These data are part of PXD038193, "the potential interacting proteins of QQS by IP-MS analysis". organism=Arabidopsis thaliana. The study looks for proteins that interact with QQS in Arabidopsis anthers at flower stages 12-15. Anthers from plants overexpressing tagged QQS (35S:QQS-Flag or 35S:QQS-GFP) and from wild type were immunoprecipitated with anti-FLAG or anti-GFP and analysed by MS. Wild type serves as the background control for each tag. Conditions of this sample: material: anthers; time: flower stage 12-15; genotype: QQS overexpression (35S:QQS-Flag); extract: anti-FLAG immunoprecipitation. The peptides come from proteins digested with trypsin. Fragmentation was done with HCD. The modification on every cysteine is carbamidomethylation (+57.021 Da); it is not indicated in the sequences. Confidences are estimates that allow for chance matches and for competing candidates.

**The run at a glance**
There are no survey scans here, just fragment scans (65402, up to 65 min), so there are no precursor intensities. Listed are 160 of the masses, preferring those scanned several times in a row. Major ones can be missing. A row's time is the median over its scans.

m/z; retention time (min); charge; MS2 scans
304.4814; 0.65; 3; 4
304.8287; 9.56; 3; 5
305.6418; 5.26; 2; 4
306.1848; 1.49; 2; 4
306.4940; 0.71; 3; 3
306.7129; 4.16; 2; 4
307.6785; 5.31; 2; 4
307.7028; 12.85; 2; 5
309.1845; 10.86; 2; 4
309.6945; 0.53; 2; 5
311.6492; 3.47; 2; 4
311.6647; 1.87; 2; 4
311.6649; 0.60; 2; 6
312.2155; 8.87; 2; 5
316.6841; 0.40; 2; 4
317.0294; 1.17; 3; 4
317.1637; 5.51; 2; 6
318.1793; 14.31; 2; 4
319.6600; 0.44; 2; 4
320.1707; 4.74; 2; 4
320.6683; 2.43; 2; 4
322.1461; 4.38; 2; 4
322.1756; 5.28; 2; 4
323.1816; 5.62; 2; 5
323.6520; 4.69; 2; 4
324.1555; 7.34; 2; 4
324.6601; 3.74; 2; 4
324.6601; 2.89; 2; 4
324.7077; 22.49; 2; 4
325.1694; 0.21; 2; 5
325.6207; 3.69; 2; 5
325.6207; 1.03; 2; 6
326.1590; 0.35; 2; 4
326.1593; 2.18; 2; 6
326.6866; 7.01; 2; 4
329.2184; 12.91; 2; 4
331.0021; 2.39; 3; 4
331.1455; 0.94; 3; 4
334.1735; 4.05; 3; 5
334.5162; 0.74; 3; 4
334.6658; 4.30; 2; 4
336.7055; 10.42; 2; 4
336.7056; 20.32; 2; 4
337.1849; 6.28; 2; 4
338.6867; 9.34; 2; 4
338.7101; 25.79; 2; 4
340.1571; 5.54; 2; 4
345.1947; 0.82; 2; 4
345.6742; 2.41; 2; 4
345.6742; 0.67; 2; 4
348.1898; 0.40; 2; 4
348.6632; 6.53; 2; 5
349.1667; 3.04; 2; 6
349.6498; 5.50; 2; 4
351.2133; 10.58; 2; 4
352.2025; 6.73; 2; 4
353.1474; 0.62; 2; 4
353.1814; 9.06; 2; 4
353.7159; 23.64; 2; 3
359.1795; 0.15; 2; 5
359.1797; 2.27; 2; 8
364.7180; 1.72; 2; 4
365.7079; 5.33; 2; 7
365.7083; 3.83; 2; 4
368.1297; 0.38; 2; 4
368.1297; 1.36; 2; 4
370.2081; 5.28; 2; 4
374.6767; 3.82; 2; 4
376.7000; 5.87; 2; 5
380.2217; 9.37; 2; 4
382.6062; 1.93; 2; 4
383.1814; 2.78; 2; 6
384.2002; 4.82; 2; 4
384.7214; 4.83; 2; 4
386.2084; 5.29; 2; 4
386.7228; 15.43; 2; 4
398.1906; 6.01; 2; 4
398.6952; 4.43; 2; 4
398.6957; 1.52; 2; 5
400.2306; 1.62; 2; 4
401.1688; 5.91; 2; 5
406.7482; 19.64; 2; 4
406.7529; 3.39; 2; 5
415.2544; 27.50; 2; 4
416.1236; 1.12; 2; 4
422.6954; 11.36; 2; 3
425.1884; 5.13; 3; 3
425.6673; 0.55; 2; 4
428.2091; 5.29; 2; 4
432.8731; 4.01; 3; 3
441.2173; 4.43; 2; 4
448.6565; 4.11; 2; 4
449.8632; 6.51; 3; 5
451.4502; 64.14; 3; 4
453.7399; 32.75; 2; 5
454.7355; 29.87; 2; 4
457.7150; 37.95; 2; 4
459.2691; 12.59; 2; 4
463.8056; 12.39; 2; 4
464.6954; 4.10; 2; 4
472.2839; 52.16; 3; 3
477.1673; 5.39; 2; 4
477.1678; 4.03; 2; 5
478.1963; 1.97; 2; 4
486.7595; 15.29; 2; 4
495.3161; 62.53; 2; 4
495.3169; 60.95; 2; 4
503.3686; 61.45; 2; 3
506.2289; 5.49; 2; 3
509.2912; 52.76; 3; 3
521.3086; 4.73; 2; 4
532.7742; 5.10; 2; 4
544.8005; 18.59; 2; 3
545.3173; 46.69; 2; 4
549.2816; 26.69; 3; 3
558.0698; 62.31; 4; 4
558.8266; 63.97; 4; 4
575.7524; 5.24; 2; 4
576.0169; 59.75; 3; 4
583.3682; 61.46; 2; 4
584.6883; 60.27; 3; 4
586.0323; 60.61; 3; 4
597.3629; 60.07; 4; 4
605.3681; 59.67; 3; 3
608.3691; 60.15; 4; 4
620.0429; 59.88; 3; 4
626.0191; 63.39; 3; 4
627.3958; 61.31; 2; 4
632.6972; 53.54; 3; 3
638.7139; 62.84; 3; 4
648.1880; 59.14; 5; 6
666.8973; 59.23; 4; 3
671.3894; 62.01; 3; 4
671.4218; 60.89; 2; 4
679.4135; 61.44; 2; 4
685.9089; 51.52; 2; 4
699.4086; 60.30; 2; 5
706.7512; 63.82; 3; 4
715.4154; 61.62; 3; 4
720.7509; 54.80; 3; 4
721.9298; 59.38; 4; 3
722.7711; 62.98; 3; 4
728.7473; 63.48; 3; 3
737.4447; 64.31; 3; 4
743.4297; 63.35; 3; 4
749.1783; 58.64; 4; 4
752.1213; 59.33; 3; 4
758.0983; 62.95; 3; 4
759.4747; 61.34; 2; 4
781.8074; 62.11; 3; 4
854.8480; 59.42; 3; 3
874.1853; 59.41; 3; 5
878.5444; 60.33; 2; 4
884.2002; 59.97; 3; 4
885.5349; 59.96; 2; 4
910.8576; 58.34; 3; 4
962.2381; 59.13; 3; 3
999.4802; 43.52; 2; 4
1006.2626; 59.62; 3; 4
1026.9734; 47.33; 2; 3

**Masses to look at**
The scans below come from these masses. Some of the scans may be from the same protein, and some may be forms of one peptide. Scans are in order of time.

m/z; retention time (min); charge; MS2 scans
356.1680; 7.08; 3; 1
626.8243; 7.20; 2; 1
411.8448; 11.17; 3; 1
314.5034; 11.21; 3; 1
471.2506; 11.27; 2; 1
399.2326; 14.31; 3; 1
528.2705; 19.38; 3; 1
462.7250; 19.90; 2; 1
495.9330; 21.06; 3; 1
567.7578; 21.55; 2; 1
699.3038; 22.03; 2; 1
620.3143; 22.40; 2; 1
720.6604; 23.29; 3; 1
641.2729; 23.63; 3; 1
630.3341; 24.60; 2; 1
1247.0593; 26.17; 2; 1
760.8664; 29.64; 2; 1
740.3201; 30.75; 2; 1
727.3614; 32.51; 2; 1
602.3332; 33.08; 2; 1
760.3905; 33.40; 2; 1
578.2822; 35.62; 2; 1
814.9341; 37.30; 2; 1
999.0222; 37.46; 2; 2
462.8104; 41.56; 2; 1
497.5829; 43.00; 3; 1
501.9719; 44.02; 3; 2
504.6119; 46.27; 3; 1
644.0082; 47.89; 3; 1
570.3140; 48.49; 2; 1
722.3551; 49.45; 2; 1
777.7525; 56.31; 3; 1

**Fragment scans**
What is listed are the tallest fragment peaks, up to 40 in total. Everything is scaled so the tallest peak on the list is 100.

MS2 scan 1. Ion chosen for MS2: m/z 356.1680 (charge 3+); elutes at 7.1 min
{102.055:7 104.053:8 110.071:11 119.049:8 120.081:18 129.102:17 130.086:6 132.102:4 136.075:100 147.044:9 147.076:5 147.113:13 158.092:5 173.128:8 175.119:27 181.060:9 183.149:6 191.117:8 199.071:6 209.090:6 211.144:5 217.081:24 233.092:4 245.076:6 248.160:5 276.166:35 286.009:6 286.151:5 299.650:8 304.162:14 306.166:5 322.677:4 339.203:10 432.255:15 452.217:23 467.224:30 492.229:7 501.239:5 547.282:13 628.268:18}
Assignments:
175.119 y_1
276.166 y_2
322.677 y_5²⁺
452.217 y_8²⁺
158.092 y_1-NH3
136.075 immonium Y
Top candidate: YGSDRPDTR
P(correct): 0.98
Other possibilities: nothing close
Source protein: Aspartate--tRNA ligase, chloroplastic/mitochondrial (At4g33760, F4JJT9)

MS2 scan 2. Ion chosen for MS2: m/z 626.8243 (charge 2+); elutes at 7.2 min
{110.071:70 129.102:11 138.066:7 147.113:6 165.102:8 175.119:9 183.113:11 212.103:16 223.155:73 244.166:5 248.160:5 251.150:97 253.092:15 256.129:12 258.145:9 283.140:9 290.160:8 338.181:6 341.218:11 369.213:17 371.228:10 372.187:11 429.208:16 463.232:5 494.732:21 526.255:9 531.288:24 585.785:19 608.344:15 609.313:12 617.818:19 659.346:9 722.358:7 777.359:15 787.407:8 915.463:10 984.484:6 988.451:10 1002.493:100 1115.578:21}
Assignments:
175.119 y_1
531.288 y_5
659.346 y_6
787.407 y_7
915.463 y_8
1002.493 y_9
1115.578 y_10
251.150 b_2
338.181 b_3
722.358 b_6
984.484 y_9-H2O
223.155 a_2
617.818 precursor-H2O²⁺
110.071 immonium H
Top candidate: HLSQQQPATSR
P(correct): 0.99
Other possibilities: nothing close
Source protein: AT4g38690/F20M13_250 (F20M13.250, Q9SZP6)

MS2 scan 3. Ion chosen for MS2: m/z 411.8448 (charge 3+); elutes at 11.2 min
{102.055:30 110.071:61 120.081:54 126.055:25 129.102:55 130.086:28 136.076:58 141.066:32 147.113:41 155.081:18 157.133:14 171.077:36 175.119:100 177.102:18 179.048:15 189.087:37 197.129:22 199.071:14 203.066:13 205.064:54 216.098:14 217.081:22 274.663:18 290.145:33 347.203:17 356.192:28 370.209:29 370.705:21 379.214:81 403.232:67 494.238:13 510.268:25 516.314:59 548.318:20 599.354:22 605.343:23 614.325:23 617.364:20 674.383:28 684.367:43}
Assignments:
147.113 y_1
217.081 b_2
129.102 y_1-H2O
130.086 y_1-NH3
199.071 b_2-H2O
102.055 a_1
189.087 a_2
110.071 immonium H
Top candidate: ESEALEHMCK
P(correct): 0.60
Other possibilities: nothing close
Source protein: 5'-deoxynucleotidase (C24_LOCUS8611, A0A5S9X0Z0), if the peptide is right

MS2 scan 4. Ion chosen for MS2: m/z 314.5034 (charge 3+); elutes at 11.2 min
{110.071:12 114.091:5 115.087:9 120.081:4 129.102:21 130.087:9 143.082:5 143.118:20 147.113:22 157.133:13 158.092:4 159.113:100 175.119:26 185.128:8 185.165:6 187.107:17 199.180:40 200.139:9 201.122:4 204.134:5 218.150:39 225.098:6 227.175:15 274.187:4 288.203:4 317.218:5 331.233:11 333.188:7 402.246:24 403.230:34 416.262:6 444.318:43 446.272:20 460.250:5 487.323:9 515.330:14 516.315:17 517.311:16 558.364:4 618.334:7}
Assignments:
175.119 y_1
274.187 y_2
618.334 y_5
187.107 b_2
158.092 y_1-NH3
159.113 a_2
110.071 immonium H
Top candidate: VSHGWTVR
P(correct): 0.95
Other possibilities: nothing close
Source protein: Dienelactone hydrolase domain-containing protein (At3g23600, A0A654FBX6)

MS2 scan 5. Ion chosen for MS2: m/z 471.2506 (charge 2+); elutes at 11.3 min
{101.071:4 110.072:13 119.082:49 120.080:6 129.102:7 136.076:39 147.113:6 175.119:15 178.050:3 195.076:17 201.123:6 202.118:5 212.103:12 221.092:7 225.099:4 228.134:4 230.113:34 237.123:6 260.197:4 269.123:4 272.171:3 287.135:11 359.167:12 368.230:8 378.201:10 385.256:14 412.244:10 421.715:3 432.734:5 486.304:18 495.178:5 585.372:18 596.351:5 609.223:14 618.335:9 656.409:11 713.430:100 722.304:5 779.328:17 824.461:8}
Assignments:
175.119 y_1
618.335 y_5
378.201 y_6²⁺
421.715 y_7²⁺
110.072 immonium H
Top candidate: VSHGWTVR
P(correct): 0.90
Other possibilities: nothing close
Source protein: Dienelactone hydrolase domain-containing protein (At3g23600, A0A654FBX6)

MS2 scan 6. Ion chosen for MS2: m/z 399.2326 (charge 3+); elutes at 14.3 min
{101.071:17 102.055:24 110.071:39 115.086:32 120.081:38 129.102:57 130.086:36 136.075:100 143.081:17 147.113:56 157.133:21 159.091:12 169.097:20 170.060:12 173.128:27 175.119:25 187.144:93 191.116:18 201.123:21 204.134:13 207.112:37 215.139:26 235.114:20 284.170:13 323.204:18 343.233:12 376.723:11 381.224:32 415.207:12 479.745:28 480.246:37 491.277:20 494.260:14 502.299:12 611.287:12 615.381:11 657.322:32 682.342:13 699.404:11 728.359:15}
Assignments:
147.113 y_1
502.299 y_5
615.381 y_6
376.723 y_7²⁺
491.277 y_10²⁺
215.139 b_2
129.102 y_1-H2O
130.086 y_1-NH3
201.123 y_2-NH3
187.144 a_2
110.071 immonium H
Top candidate: TLGATHIVNAAK
P(correct): 0.90
Other possibilities: nothing close
Source protein: GroES-like zinc-binding alcohol dehydrogenase family protein (HER2, F4KAS6)

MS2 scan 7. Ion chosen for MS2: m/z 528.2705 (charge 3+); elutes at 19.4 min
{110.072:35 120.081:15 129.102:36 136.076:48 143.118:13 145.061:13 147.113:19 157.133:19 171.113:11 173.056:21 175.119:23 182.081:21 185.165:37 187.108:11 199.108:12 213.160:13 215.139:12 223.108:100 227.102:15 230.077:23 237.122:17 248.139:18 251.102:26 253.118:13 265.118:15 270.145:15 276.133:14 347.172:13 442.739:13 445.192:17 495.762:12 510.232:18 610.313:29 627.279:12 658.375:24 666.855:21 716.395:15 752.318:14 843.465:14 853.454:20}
Assignments:
175.119 y_1
716.395 y_6
853.454 y_7
495.762 y_8²⁺
610.313 y_11²⁺
666.855 y_12²⁺
251.102 b_2
223.108 a_2
110.072 immonium H
136.076 immonium Y
Top candidate: SYLSAAHHAELVER
P(correct): 0.90
Other possibilities: nothing close
Source protein: MA3 DOMAIN-CONTAINING TRANSLATION REGULATORY FACTOR 3 (MRF3, Q8W4Q4)

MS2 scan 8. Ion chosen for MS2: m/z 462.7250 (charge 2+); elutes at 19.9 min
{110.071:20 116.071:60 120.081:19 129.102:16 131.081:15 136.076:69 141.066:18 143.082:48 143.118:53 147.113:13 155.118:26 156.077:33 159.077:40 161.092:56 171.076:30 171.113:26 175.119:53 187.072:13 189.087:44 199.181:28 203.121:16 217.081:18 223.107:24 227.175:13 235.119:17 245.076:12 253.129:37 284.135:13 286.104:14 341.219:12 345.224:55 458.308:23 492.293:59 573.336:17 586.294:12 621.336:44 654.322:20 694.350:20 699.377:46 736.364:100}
Assignments:
175.119 y_1
345.224 y_3
492.293 y_4
621.336 y_5
736.364 y_6
189.087 b_2
171.076 b_2-H2O
286.104 b_3-H2O
161.092 a_2
120.081 immonium F
Top candidate: STDEFGLR
P(correct): 0.99
Other possibilities: nothing close
Source protein: Glycine-rich RNA-binding protein 5, mitochondrial (RBG5, Q9C909)

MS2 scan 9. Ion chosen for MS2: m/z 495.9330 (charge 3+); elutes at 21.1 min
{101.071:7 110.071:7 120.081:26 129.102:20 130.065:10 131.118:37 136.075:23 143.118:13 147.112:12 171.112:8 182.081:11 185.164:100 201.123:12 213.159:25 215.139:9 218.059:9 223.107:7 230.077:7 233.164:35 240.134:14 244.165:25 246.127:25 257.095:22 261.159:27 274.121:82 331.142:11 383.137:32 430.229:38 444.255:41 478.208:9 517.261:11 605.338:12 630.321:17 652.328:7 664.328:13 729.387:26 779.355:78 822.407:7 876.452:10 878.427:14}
Assignments:
147.112 y_1
244.165 y_2
129.102 y_1-H2O
101.071 immonium Q
110.071 immonium H
136.075 immonium Y
Top candidate: THYHQSVIYIPK
P(correct): 0.25
Other possibilities: TSGLPDGGINSLINK (0.10)
The evidence is split between these peptides.
Source protein: Aspartate aminotransferase, cytoplasmic isozyme 1 (ASP2, P46645), if the peptide is right

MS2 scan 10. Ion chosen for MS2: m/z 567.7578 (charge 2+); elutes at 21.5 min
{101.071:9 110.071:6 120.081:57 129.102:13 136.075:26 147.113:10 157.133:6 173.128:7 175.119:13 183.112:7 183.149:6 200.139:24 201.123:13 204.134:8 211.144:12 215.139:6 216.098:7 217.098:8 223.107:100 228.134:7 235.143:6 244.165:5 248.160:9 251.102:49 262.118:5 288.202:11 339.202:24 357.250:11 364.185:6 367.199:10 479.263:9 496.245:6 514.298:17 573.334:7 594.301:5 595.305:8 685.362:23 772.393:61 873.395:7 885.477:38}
Assignments:
147.113 y_1
204.134 y_2
367.199 y_3
496.245 y_4
595.305 y_5
873.395 y_7
262.118 b_2
129.102 y_1-H2O
120.081 immonium F
136.075 immonium Y
Top candidate: FNDYVEYGK
P(correct): 0.99
Other possibilities: nothing close
Source protein: MA3 DOMAIN-CONTAINING TRANSLATION REGULATORY FACTOR 3 (MRF3, Q8W4Q4)
Likely also present: SYLSGNPEIR (2+), giving y_1 175.119, b_2 251.102, y_2 288.202, b_3 364.185, y_4 514.298, y_6 685.362, y_7 772.393, y_8 885.477

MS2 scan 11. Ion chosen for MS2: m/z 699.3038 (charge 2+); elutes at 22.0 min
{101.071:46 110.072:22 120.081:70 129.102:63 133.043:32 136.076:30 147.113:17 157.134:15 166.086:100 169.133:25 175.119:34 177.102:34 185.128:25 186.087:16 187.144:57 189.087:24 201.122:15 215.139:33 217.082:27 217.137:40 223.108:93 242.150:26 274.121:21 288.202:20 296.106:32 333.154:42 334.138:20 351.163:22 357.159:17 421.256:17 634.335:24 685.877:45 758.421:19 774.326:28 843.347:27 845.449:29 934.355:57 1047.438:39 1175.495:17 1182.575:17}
Assignments:
166.086 y_1
223.108 y_2
351.163 y_3
774.326 b_7
934.355 b_8
1047.438 b_9
1175.495 b_10
333.154 y_3-H2O
334.138 y_3-NH3
101.071 immonium Q
120.081 immonium F
133.043 immonium C(cam)
Top candidate: KEAENSDCLQGF
P(correct): 0.90
Other possibilities: nothing close
Source protein: Tubulin beta-4 chain (TUBB4, P24636)

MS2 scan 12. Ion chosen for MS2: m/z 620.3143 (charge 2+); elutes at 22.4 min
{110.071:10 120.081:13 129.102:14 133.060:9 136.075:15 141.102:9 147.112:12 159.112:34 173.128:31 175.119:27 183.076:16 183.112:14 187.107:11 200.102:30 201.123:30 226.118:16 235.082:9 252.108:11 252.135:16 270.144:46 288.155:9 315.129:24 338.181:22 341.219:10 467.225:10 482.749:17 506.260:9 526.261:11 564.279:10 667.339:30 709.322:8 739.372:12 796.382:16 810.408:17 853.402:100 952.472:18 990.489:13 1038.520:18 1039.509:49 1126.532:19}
Assignments:
175.119 y_1
338.181 y_2
467.225 y_3
667.339 y_5
796.382 y_6
853.402 y_7
952.472 y_8
1039.509 y_9
1126.532 y_10
201.123 b_2
288.155 b_3
183.112 b_2-H2O
270.144 b_3-H2O
173.128 a_2
159.112 internal SV-CO
187.107 internal SV
136.075 immonium Y
Top candidate: LSSVGESIEYR
P(correct): 0.99
Other possibilities: nothing close
Source protein: Signal recognition particle 14 kDa protein (SRP14, O04421)

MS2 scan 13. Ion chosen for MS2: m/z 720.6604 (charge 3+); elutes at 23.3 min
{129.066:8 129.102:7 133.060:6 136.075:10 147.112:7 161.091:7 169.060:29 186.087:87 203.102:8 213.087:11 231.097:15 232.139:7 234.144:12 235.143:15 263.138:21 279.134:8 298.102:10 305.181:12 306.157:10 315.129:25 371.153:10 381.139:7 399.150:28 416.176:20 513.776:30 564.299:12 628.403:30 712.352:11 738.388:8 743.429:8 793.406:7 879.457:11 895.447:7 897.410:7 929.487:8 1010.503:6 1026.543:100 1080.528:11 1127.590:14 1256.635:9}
Assignments:
232.139 y_2
897.410 y_8
1010.503 y_9
161.091 a_2
Top candidate: TSTEEASNAMQLDGQDLHGR
P(correct): 0.60
Other possibilities: FKTKADEGGDDSSNVSADTSK selected as M+1 (0.05)
The evidence is split between these peptides.
Source protein: Glycine-rich RNA-binding protein 5, mitochondrial (RBG5, Q9C909), if the peptide is right

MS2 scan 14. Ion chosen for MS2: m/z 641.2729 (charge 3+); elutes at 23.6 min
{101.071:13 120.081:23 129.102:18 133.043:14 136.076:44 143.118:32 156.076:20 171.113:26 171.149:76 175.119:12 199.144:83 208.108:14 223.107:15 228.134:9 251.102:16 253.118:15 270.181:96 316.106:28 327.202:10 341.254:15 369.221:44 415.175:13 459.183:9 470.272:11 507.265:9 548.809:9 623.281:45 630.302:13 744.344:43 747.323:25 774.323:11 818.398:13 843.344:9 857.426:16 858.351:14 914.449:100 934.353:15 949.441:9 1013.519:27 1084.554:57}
Relative to scan 11, this peptide measures about 524.20 Da heavier. Recurring here: that scan's b_7 and b_8. Shifted by that mass: scan 11's y_2 to 747.323 (y_6 here).
Assignments:
156.076 y_1
316.106 y_2
415.175 y_3
747.323 y_6
774.323 b_7
934.353 b_8
858.351 y_7-NH3
101.071 immonium Q
120.081 immonium F
133.043 immonium C(cam)
Top candidate: KEAENSDCLQGFQVCH
P(correct): 0.90
Other possibilities: nothing close
Source protein: Tubulin beta-4 chain (TUBB4, P24636)

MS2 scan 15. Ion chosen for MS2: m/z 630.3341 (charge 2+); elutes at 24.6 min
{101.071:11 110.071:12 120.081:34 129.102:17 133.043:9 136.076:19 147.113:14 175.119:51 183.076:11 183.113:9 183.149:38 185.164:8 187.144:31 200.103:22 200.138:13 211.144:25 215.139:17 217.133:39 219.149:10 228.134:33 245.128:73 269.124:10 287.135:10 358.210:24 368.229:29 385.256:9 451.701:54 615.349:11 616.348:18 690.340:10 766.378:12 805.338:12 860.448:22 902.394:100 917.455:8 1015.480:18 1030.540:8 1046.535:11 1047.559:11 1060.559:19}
Assignments:
175.119 y_1
690.340 y_6
860.448 y_8
1060.559 y_10
200.103 b_2
287.135 b_3
183.076 b_2-NH3
269.124 b_3-H2O
101.071 immonium Q
Top candidate: AQSLGIEVDTAR
P(correct): 0.90
Other possibilities: nothing close
Source protein: Uncharacterized protein T31B5_80 (T31B5_80, Q9LYV0)

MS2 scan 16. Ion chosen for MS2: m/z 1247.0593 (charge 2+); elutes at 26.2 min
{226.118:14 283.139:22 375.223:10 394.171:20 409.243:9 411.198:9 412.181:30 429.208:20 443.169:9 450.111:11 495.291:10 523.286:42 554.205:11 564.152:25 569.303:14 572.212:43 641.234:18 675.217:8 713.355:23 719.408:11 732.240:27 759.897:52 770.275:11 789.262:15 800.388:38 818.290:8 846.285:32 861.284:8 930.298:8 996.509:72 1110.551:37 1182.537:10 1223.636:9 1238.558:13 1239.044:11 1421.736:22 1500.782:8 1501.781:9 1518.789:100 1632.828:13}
Assignments:
375.223 y_3
569.303 y_5
713.355 y_7
800.388 y_8
996.509 y_10
1110.551 y_11
1223.636 y_12
1421.736 y_14
1518.789 y_15
759.897 y_15²⁺
1632.828 y_16
1182.537 y_22²⁺
412.181 b_4
572.212 b_5
732.240 b_6
861.284 b_7
1500.782 y_15-H2O
394.171 b_4-H2O
554.205 b_5-H2O
226.118 internal PQ
283.139 internal GPQ
409.243 internal PPTL
443.169 internal GPQC
450.111 internal CCE
523.286 internal PPTLN
564.152 internal CCEN
675.217 internal PQCCE
789.262 internal PQCCEN
1501.781 y_15-H2O 13C
Top candidate: [Acetyl]-SGPQCCENPPTLNPVSGSGHVEK
P(correct): 0.99
Other possibilities: nothing close
Source protein: Dienelactone hydrolase domain-containing protein (At3g23600, A0A654FBX6)

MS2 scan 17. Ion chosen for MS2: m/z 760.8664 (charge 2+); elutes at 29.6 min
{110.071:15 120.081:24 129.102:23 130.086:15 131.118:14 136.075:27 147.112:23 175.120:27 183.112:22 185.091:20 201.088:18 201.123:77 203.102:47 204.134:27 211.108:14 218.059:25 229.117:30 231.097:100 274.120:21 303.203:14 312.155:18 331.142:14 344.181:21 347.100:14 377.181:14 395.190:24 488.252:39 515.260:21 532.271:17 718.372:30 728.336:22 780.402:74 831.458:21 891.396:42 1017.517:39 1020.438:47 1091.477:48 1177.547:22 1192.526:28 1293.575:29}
Assignments:
147.112 y_1
204.134 y_2
303.203 y_3
532.271 y_5
718.372 y_7
831.458 y_8
1017.517 y_10
1177.547 y_11
231.097 b_2
344.181 b_3
129.102 y_1-H2O
130.086 y_1-NH3
203.102 a_2
331.142 internal LCG
347.100 internal CGE
Top candidate: TELCGELSVNDVGK
P(correct): 0.99
Other possibilities: nothing close
Source protein: Aspartate--tRNA ligase, chloroplastic/mitochondrial (At4g33760, F4JJT9)
Likely also present: EVTTAEYNEFYR (2+), giving y_1 175.120, b_2 229.117, y_5 728.336, y_6 891.396, y_7 1020.438, y_8 1091.477, y_9 1192.526, y_10 1293.575

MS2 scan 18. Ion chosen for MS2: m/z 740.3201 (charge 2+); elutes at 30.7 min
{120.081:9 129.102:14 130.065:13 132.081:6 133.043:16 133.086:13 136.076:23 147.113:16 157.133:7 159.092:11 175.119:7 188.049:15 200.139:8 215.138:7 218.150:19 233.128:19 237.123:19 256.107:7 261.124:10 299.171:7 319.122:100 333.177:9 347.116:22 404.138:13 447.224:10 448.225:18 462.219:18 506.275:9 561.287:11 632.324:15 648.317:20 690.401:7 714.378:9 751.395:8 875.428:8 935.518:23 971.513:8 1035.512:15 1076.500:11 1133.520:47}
Assignments:
147.113 y_1
218.150 y_2
333.177 y_3
462.219 y_4
561.287 y_5
632.324 y_6
875.428 y_8
1076.500 y_11
1133.520 y_12
347.116 b_2
404.138 b_3
129.102 y_1-H2O
200.139 y_2-H2O
133.043 a_1
319.122 a_2
159.092 immonium W
Top candidate: CWGGGSGWAVEDAK
P(correct): 0.99
Other possibilities: nothing close
Source protein: MA3 DOMAIN-CONTAINING TRANSLATION REGULATORY FACTOR 3 (MRF3, Q8W4Q4)

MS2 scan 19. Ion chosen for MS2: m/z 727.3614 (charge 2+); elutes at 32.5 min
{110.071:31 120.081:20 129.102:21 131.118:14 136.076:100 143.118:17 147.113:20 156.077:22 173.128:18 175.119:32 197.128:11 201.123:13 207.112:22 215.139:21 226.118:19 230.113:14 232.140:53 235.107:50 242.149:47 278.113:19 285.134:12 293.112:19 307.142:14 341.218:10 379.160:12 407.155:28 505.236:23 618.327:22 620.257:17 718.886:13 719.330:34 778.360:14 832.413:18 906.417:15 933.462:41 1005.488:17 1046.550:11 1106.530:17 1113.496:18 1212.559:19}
Assignments:
147.113 y_1
307.142 y_2
618.327 y_5
778.360 y_6
906.417 y_7
1005.488 y_8
1106.530 y_9
235.107 b_2
129.102 y_1-H2O
207.112 a_2
136.076 immonium Y
Top candidate: YALTVQCPTLCK
P(correct): 0.99
Other possibilities: nothing close
Source protein: Protein OS-9 homolog (OS9, Q8GWH3)

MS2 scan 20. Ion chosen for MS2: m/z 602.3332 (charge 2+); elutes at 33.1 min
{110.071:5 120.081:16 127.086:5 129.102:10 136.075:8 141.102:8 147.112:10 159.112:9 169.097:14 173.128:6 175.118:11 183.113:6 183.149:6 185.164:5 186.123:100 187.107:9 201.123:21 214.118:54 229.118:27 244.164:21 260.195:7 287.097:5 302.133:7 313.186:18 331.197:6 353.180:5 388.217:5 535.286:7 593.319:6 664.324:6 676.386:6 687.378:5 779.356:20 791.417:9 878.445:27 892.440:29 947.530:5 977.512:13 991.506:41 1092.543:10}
Assignments:
175.118 y_1
687.378 y_6
947.530 y_8
353.180 b_3-NH3
593.319 precursor-H2O²⁺
120.081 immonium F
Top candidate: QQLFEAIQAR
P(correct): 0.65
Other possibilities: nothing close
Source protein: Aspartate aminotransferase, cytoplasmic isozyme 1 (ASP2, P46645), if the peptide is right
Likely also present: NVVLDEFGSPK (2+), giving y_1 147.112, b_2 214.118, y_2 244.164, b_3 313.186, y_3 331.197, y_4 388.217, y_5 535.286, y_7 779.356, y_8 892.440, y_9 991.506

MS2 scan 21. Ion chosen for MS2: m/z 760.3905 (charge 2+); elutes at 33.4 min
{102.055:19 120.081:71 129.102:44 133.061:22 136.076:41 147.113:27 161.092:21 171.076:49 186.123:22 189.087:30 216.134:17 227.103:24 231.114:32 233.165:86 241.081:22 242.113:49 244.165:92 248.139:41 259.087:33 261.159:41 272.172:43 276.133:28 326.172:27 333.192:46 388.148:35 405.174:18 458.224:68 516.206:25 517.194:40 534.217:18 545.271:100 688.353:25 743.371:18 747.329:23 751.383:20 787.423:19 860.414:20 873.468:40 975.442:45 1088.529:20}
Assignments:
133.061 y_1
458.224 y_4
873.468 y_8
276.133 b_2
405.174 b_3
534.217 b_4
388.148 b_3-NH3
516.206 b_4-H2O
517.194 b_4-NH3
248.139 a_2
751.383 precursor-H2O²⁺
326.172 internal PEV
102.055 immonium E
120.081 immonium F
Top candidate: QFEEILSSKPEVN
P(correct): 0.90
Other possibilities: nothing close
Source protein: Dienelactone hydrolase domain-containing protein (At3g23600, A0A654FBX6)

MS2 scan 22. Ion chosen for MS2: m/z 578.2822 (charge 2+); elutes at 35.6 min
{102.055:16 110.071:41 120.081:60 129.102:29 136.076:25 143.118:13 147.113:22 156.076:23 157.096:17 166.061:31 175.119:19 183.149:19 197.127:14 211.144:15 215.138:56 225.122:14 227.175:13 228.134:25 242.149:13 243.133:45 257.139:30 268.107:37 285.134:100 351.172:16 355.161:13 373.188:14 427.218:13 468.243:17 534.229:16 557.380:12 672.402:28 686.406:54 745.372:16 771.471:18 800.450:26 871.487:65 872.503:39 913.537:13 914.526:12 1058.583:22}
Assignments:
147.113 y_1
373.188 b_3
129.102 y_1-H2O
120.081 immonium F
Top candidate: QMLMVSGFDK
P(correct): 0.60
Other possibilities: nothing close
Source protein: Aspartate--tRNA ligase, chloroplastic/mitochondrial (At4g33760, F4JJT9), if the peptide is right

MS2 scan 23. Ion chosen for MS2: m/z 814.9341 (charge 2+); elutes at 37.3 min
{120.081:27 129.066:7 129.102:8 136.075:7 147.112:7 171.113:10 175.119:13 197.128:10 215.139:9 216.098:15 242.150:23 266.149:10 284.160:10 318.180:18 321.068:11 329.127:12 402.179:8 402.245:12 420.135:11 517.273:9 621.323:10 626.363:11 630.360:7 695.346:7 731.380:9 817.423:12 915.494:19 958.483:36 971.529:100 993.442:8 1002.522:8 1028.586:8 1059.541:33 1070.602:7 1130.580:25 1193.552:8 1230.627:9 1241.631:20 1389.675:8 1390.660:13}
Assignments:
175.119 y_1
402.245 y_3
517.273 y_4
630.360 y_5
915.494 y_8
1002.522 y_9
1059.541 y_10
1130.580 y_11
171.113 b_2
216.098 internal AGS
Top candidate: IGLSQAGSVGEIDINR
P(correct): 0.99
Other possibilities: nothing close
Source protein: GroES-like zinc-binding alcohol dehydrogenase family protein (HER2, F4KAS6)

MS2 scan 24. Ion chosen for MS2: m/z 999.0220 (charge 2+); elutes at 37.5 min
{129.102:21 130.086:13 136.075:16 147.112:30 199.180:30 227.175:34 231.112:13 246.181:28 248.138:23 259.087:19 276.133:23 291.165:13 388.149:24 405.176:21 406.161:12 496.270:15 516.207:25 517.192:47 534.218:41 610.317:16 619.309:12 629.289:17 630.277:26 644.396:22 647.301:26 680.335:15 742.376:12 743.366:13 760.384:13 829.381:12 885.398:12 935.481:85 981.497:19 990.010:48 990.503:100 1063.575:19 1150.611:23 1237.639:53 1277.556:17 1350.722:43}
Against scan 21, this peptide measures about 477.26 Da heavier. The peaks in common include that scan's b_2, b_3 and b_4. Moved by the same mass: that scan's y_1 to 610.317 (y_5 here), y_4 to 935.481 (y_8 here), y_8 to 1350.722 (y_12 here).
Assignments:
147.112 y_1
246.181 y_2
496.270 y_4
610.317 y_5
935.481 y_8
1063.575 y_9
1150.611 y_10
1237.639 y_11
1350.722 y_12
276.133 b_2
405.176 b_3
534.218 b_4
647.301 b_5
760.384 b_6
129.102 y_1-H2O
130.086 y_1-NH3
388.149 b_3-NH3
516.207 b_4-H2O
517.192 b_4-NH3
629.289 b_5-H2O
630.277 b_5-NH3
742.376 b_6-H2O
743.366 b_6-NH3
248.138 a_2
619.309 a_5
990.010 precursor-H2O²⁺
990.503 precursor-NH3²⁺
199.180 internal IL-CO
227.175 internal IL
406.161 internal FEE
136.075 immonium Y
Top candidate: QFEEILSSKPEVNSYVK
P(correct): 0.90
Other possibilities: nothing close
Source protein: Dienelactone hydrolase domain-containing protein (At3g23600, A0A654FBX6)

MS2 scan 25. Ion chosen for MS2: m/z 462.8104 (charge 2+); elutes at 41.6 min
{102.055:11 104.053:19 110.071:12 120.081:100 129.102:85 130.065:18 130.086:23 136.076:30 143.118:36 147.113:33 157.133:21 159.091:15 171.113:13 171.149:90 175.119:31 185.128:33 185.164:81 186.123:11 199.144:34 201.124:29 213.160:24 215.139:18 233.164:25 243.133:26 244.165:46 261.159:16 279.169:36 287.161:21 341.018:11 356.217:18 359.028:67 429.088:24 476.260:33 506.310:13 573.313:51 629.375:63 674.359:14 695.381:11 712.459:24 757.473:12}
Assignments:
147.113 y_1
244.165 y_2
712.459 y_6
213.160 b_2
129.102 y_1-H2O
130.086 y_1-NH3
185.164 a_2
102.055 immonium E
Top candidate: LVEIILPK
P(correct): 0.30
Other possibilities: nothing close
Source protein: Probable starch synthase 4, chloroplastic/amyloplastic (SS4, Q0WVX5), if the peptide is right

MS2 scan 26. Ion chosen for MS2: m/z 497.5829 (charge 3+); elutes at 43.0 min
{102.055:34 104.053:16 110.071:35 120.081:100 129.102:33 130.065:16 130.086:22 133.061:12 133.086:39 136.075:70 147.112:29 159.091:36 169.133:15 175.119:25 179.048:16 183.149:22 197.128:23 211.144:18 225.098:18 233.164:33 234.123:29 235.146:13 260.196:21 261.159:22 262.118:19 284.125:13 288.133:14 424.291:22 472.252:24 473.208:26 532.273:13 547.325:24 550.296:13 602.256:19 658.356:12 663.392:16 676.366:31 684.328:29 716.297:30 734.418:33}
Assignments:
147.112 y_1
260.196 y_2
547.325 y_4
676.366 y_5
225.098 b_2
602.256 b_5
716.297 b_6
129.102 y_1-H2O
130.086 y_1-NH3
658.356 y_5-H2O
102.055 immonium E
110.071 immonium H
120.081 immonium F
159.091 immonium W
Top candidate: HSTFENVETWLK
P(correct): 0.99
Other possibilities: nothing close
Source protein: Ras-related protein RABA1c (RABA1C, Q9FK68)

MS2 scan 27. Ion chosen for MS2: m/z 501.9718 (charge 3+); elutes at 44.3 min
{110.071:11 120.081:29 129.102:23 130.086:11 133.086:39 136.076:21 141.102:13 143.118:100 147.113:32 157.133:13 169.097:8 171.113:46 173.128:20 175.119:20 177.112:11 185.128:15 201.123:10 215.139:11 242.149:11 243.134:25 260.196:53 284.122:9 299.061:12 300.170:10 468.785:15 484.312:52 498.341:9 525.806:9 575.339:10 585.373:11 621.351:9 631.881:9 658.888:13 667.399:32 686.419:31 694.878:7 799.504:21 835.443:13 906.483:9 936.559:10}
Assignments:
175.119 y_1
498.341 y_4
585.373 y_5
686.419 y_6
799.504 y_7
936.559 y_8
468.785 y_8²⁺
525.806 y_9²⁺
575.339 y_10²⁺
631.881 y_11²⁺
667.399 y_12²⁺
171.113 b_2
242.149 b_3
658.888 y_12-NH3²⁺
143.118 a_2
157.133 internal AL-CO
185.128 internal AL
215.139 internal LT
110.071 immonium H
Top candidate: AVALVNHLTSPLLR
P(correct): 0.99
Other possibilities: nothing close
Source protein: hypothetical protein (AT9943_LOCUS15640, A0A7G2F313)

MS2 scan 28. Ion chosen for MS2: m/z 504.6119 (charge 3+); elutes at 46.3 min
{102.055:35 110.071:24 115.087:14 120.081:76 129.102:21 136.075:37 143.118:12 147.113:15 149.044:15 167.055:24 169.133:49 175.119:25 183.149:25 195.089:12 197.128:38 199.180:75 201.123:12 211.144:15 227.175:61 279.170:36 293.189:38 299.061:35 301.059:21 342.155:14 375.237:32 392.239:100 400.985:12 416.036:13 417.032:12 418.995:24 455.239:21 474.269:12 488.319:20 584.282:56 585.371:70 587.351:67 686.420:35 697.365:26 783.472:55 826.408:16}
Assignments:
175.119 y_1
375.237 y_3
488.319 y_4
585.371 y_5
293.189 y_5²⁺
686.420 y_6
195.089 b_2
342.155 b_3
455.239 b_4
584.282 b_5
697.365 b_6
826.408 b_7
102.055 immonium E
110.071 immonium H
120.081 immonium F
Top candidate: HGFIEIETPILSR
P(correct): 0.99
Other possibilities: nothing close
Source protein: Aspartate--tRNA ligase, chloroplastic/mitochondrial (At4g33760, F4JJT9)

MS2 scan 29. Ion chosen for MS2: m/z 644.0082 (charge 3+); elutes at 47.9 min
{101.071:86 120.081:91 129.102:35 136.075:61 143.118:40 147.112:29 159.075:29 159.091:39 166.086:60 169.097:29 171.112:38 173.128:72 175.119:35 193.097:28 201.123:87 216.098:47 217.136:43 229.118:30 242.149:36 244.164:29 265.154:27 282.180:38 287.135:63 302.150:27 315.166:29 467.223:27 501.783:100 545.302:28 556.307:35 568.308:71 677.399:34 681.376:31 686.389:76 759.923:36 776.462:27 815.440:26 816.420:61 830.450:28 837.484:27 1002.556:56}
Assignments:
175.119 y_1
816.420 y_7
171.112 b_2
302.150 b_3
143.118 a_2
101.071 immonium Q
Top candidate: AVMIGLSQAGSVGEIDINR
P(correct): 0.60
Other possibilities: nothing close
Source protein: GroES-like zinc-binding alcohol dehydrogenase family protein (HER2, F4KAS6), if the peptide is right

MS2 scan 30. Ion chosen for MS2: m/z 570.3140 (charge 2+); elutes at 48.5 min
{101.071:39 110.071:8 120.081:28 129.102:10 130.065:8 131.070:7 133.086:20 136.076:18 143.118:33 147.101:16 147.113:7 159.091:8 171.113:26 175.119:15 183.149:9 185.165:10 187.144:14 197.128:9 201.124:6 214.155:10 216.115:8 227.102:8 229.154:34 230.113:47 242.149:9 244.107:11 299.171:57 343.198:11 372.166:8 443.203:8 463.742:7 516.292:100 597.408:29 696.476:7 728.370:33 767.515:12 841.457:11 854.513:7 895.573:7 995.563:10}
Assignments:
175.119 y_1
516.292 y_4
728.370 y_6
841.457 y_7
171.113 b_2
299.171 b_3
143.118 a_2
214.155 internal IQ-CO
242.149 internal IQ
101.071 immonium Q
120.081 immonium F
Top candidate: GIQLPDPFPR
P(correct): 0.99
Other possibilities: nothing close
Source protein: Aspartate--tRNA ligase, chloroplastic/mitochondrial (At4g33760, F4JJT9)

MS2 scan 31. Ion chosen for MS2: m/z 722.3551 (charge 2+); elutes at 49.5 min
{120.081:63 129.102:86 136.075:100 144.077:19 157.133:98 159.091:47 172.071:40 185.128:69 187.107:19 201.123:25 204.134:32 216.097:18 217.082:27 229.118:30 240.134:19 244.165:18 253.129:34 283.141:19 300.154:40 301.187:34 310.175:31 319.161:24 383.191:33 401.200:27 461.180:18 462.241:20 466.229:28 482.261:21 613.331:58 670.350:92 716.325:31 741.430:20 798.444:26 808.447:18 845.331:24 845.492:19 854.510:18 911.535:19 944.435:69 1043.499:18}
Assignments:
204.134 y_2
319.161 y_3
466.229 y_4
716.325 y_6
944.435 y_8
1043.499 y_9
185.128 b_2
300.154 b_3
401.200 b_4
129.102 y_1-H2O
187.107 y_2-NH3
383.191 b_4-H2O
482.261 b_5-H2O
157.133 a_2
201.123 internal TV
217.082 internal DT
229.118 internal LD
120.081 immonium F
136.075 immonium Y
Top candidate: ALDTVVESYFDGK
P(correct): 0.99
Other possibilities: nothing close
Source protein: Probable starch synthase 4, chloroplastic/amyloplastic (SS4, Q0WVX5)

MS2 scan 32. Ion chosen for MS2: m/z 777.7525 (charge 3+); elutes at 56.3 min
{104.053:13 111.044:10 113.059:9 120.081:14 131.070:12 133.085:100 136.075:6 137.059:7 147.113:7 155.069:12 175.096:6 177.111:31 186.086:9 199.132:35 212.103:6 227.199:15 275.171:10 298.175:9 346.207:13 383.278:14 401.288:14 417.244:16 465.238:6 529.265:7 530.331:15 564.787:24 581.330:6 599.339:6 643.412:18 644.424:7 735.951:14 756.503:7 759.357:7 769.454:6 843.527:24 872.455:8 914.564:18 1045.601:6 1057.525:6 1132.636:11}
Assignments:
147.113 y_1
275.171 y_3
346.207 y_4
417.244 y_5
530.331 y_6
643.412 y_7
756.503 y_8
843.527 y_9
914.564 y_10
1045.601 y_11
1132.636 y_12
298.175 b_3
599.339 b_6
872.455 b_8
1057.525 b_10
581.330 b_6-H2O
104.053 immonium M
Top candidate: SPISTICLGQAASMASLLLAAGAK
P(correct): 0.99
Other possibilities: nothing close
Source protein: ATP-dependent Clp protease proteolytic subunit 2, mitochondrial (CLPP2, Q9FN42)

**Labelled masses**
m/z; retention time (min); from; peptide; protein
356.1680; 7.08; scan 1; YGSDRPDTR; At4g33760
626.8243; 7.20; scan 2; HLSQQQPATSR; F20M13.250
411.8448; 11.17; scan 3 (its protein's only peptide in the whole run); ESEALEHMCK (uncertain); 5'-deoxynucleotidase (A0A5S9X0Z0), if the peptide is right (rests on one peptide)
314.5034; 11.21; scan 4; VSHGWTVR; Dienelactone hydrolase domain-containing protein (A0A654FBX6)
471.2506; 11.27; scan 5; VSHGWTVR; Dienelactone hydrolase domain-containing protein (A0A654FBX6)
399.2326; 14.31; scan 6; TLGATHIVNAAK; HER2
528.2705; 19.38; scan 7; SYLSAAHHAELVER; MRF3
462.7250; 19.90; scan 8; STDEFGLR; RBG5
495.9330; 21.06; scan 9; THYHQSVIYIPK (only a guess); ASP2, if the peptide is right
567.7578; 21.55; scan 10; FNDYVEYGK; MRF3
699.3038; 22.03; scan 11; KEAENSDCLQGF; TUBB4
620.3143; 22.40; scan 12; LSSVGESIEYR; SRP14
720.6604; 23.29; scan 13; TSTEEASNAMQLDGQDLHGR (uncertain); RBG5, if the peptide is right
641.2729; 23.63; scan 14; KEAENSDCLQGFQVCH; TUBB4
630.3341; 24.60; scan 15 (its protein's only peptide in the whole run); AQSLGIEVDTAR; Uncharacterized protein T31B5_80 (Q9LYV0) (rests on one peptide)
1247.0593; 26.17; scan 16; [Acetyl]-SGPQCCENPPTLNPVSGSGHVEK; Dienelactone hydrolase domain-containing protein (A0A654FBX6)
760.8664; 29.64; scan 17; TELCGELSVNDVGK; At4g33760
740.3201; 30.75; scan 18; CWGGGSGWAVEDAK; MRF3
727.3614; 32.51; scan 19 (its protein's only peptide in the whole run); YALTVQCPTLCK; OS9 (rests on one peptide)
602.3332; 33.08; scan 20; QQLFEAIQAR (uncertain); ASP2, if the peptide is right
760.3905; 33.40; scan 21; QFEEILSSKPEVN; Dienelactone hydrolase domain-containing protein (A0A654FBX6)
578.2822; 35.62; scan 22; QMLMVSGFDK (uncertain); At4g33760, if the peptide is right
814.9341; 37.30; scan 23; IGLSQAGSVGEIDINR; HER2
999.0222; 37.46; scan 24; QFEEILSSKPEVNSYVK; Dienelactone hydrolase domain-containing protein (A0A654FBX6)
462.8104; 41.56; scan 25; LVEIILPK (only a guess); SS4, if the peptide is right
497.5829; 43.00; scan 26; HSTFENVETWLK; RABA1C
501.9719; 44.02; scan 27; AVALVNHLTSPLLR; hypothetical protein (A0A7G2F313)
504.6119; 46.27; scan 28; HGFIEIETPILSR; At4g33760
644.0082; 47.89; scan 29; AVMIGLSQAGSVGEIDINR (uncertain); HER2, if the peptide is right
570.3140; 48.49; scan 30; GIQLPDPFPR; At4g33760
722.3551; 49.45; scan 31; ALDTVVESYFDGK; SS4
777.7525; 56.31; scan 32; SPISTICLGQAASMASLLLAAGAK; CLPP2

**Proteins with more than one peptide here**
- Scans 1, 17, 28 and 30: 4 peptides of Aspartate--tRNA ligase, chloroplastic/mitochondrial (At4g33760, F4JJT9). These scans cover residues 76-89, 237-249, 343-352 and 362-370 of its 664 residues. Scan 22 may belong here too.
- Scans 4, 5, 16, 21 and 24: 4 peptides of Dienelactone hydrolase domain-containing protein (At3g23600, A0A654FBX6). These scans cover residues 2-24, 183-199 and 204-211 of its 239 residues.
- Scans 6 and 23: 2 peptides of GroES-like zinc-binding alcohol dehydrogenase family protein (HER2, F4KAS6). These scans cover residues 288-299 and 344-359 of its 427 residues. Scan 29 may belong here too.
- Scans 7, 10 and 18: 3 peptides of MA3 DOMAIN-CONTAINING TRANSLATION REGULATORY FACTOR 3 (MRF3, Q8W4Q4). These scans cover residues 255-268, 566-579 and 674-682 of its 702 residues.
- Scans 11 and 14: 2 peptides of Tubulin beta-4 chain (TUBB4, P24636). These scans cover residues 122-137 of its 444 residues.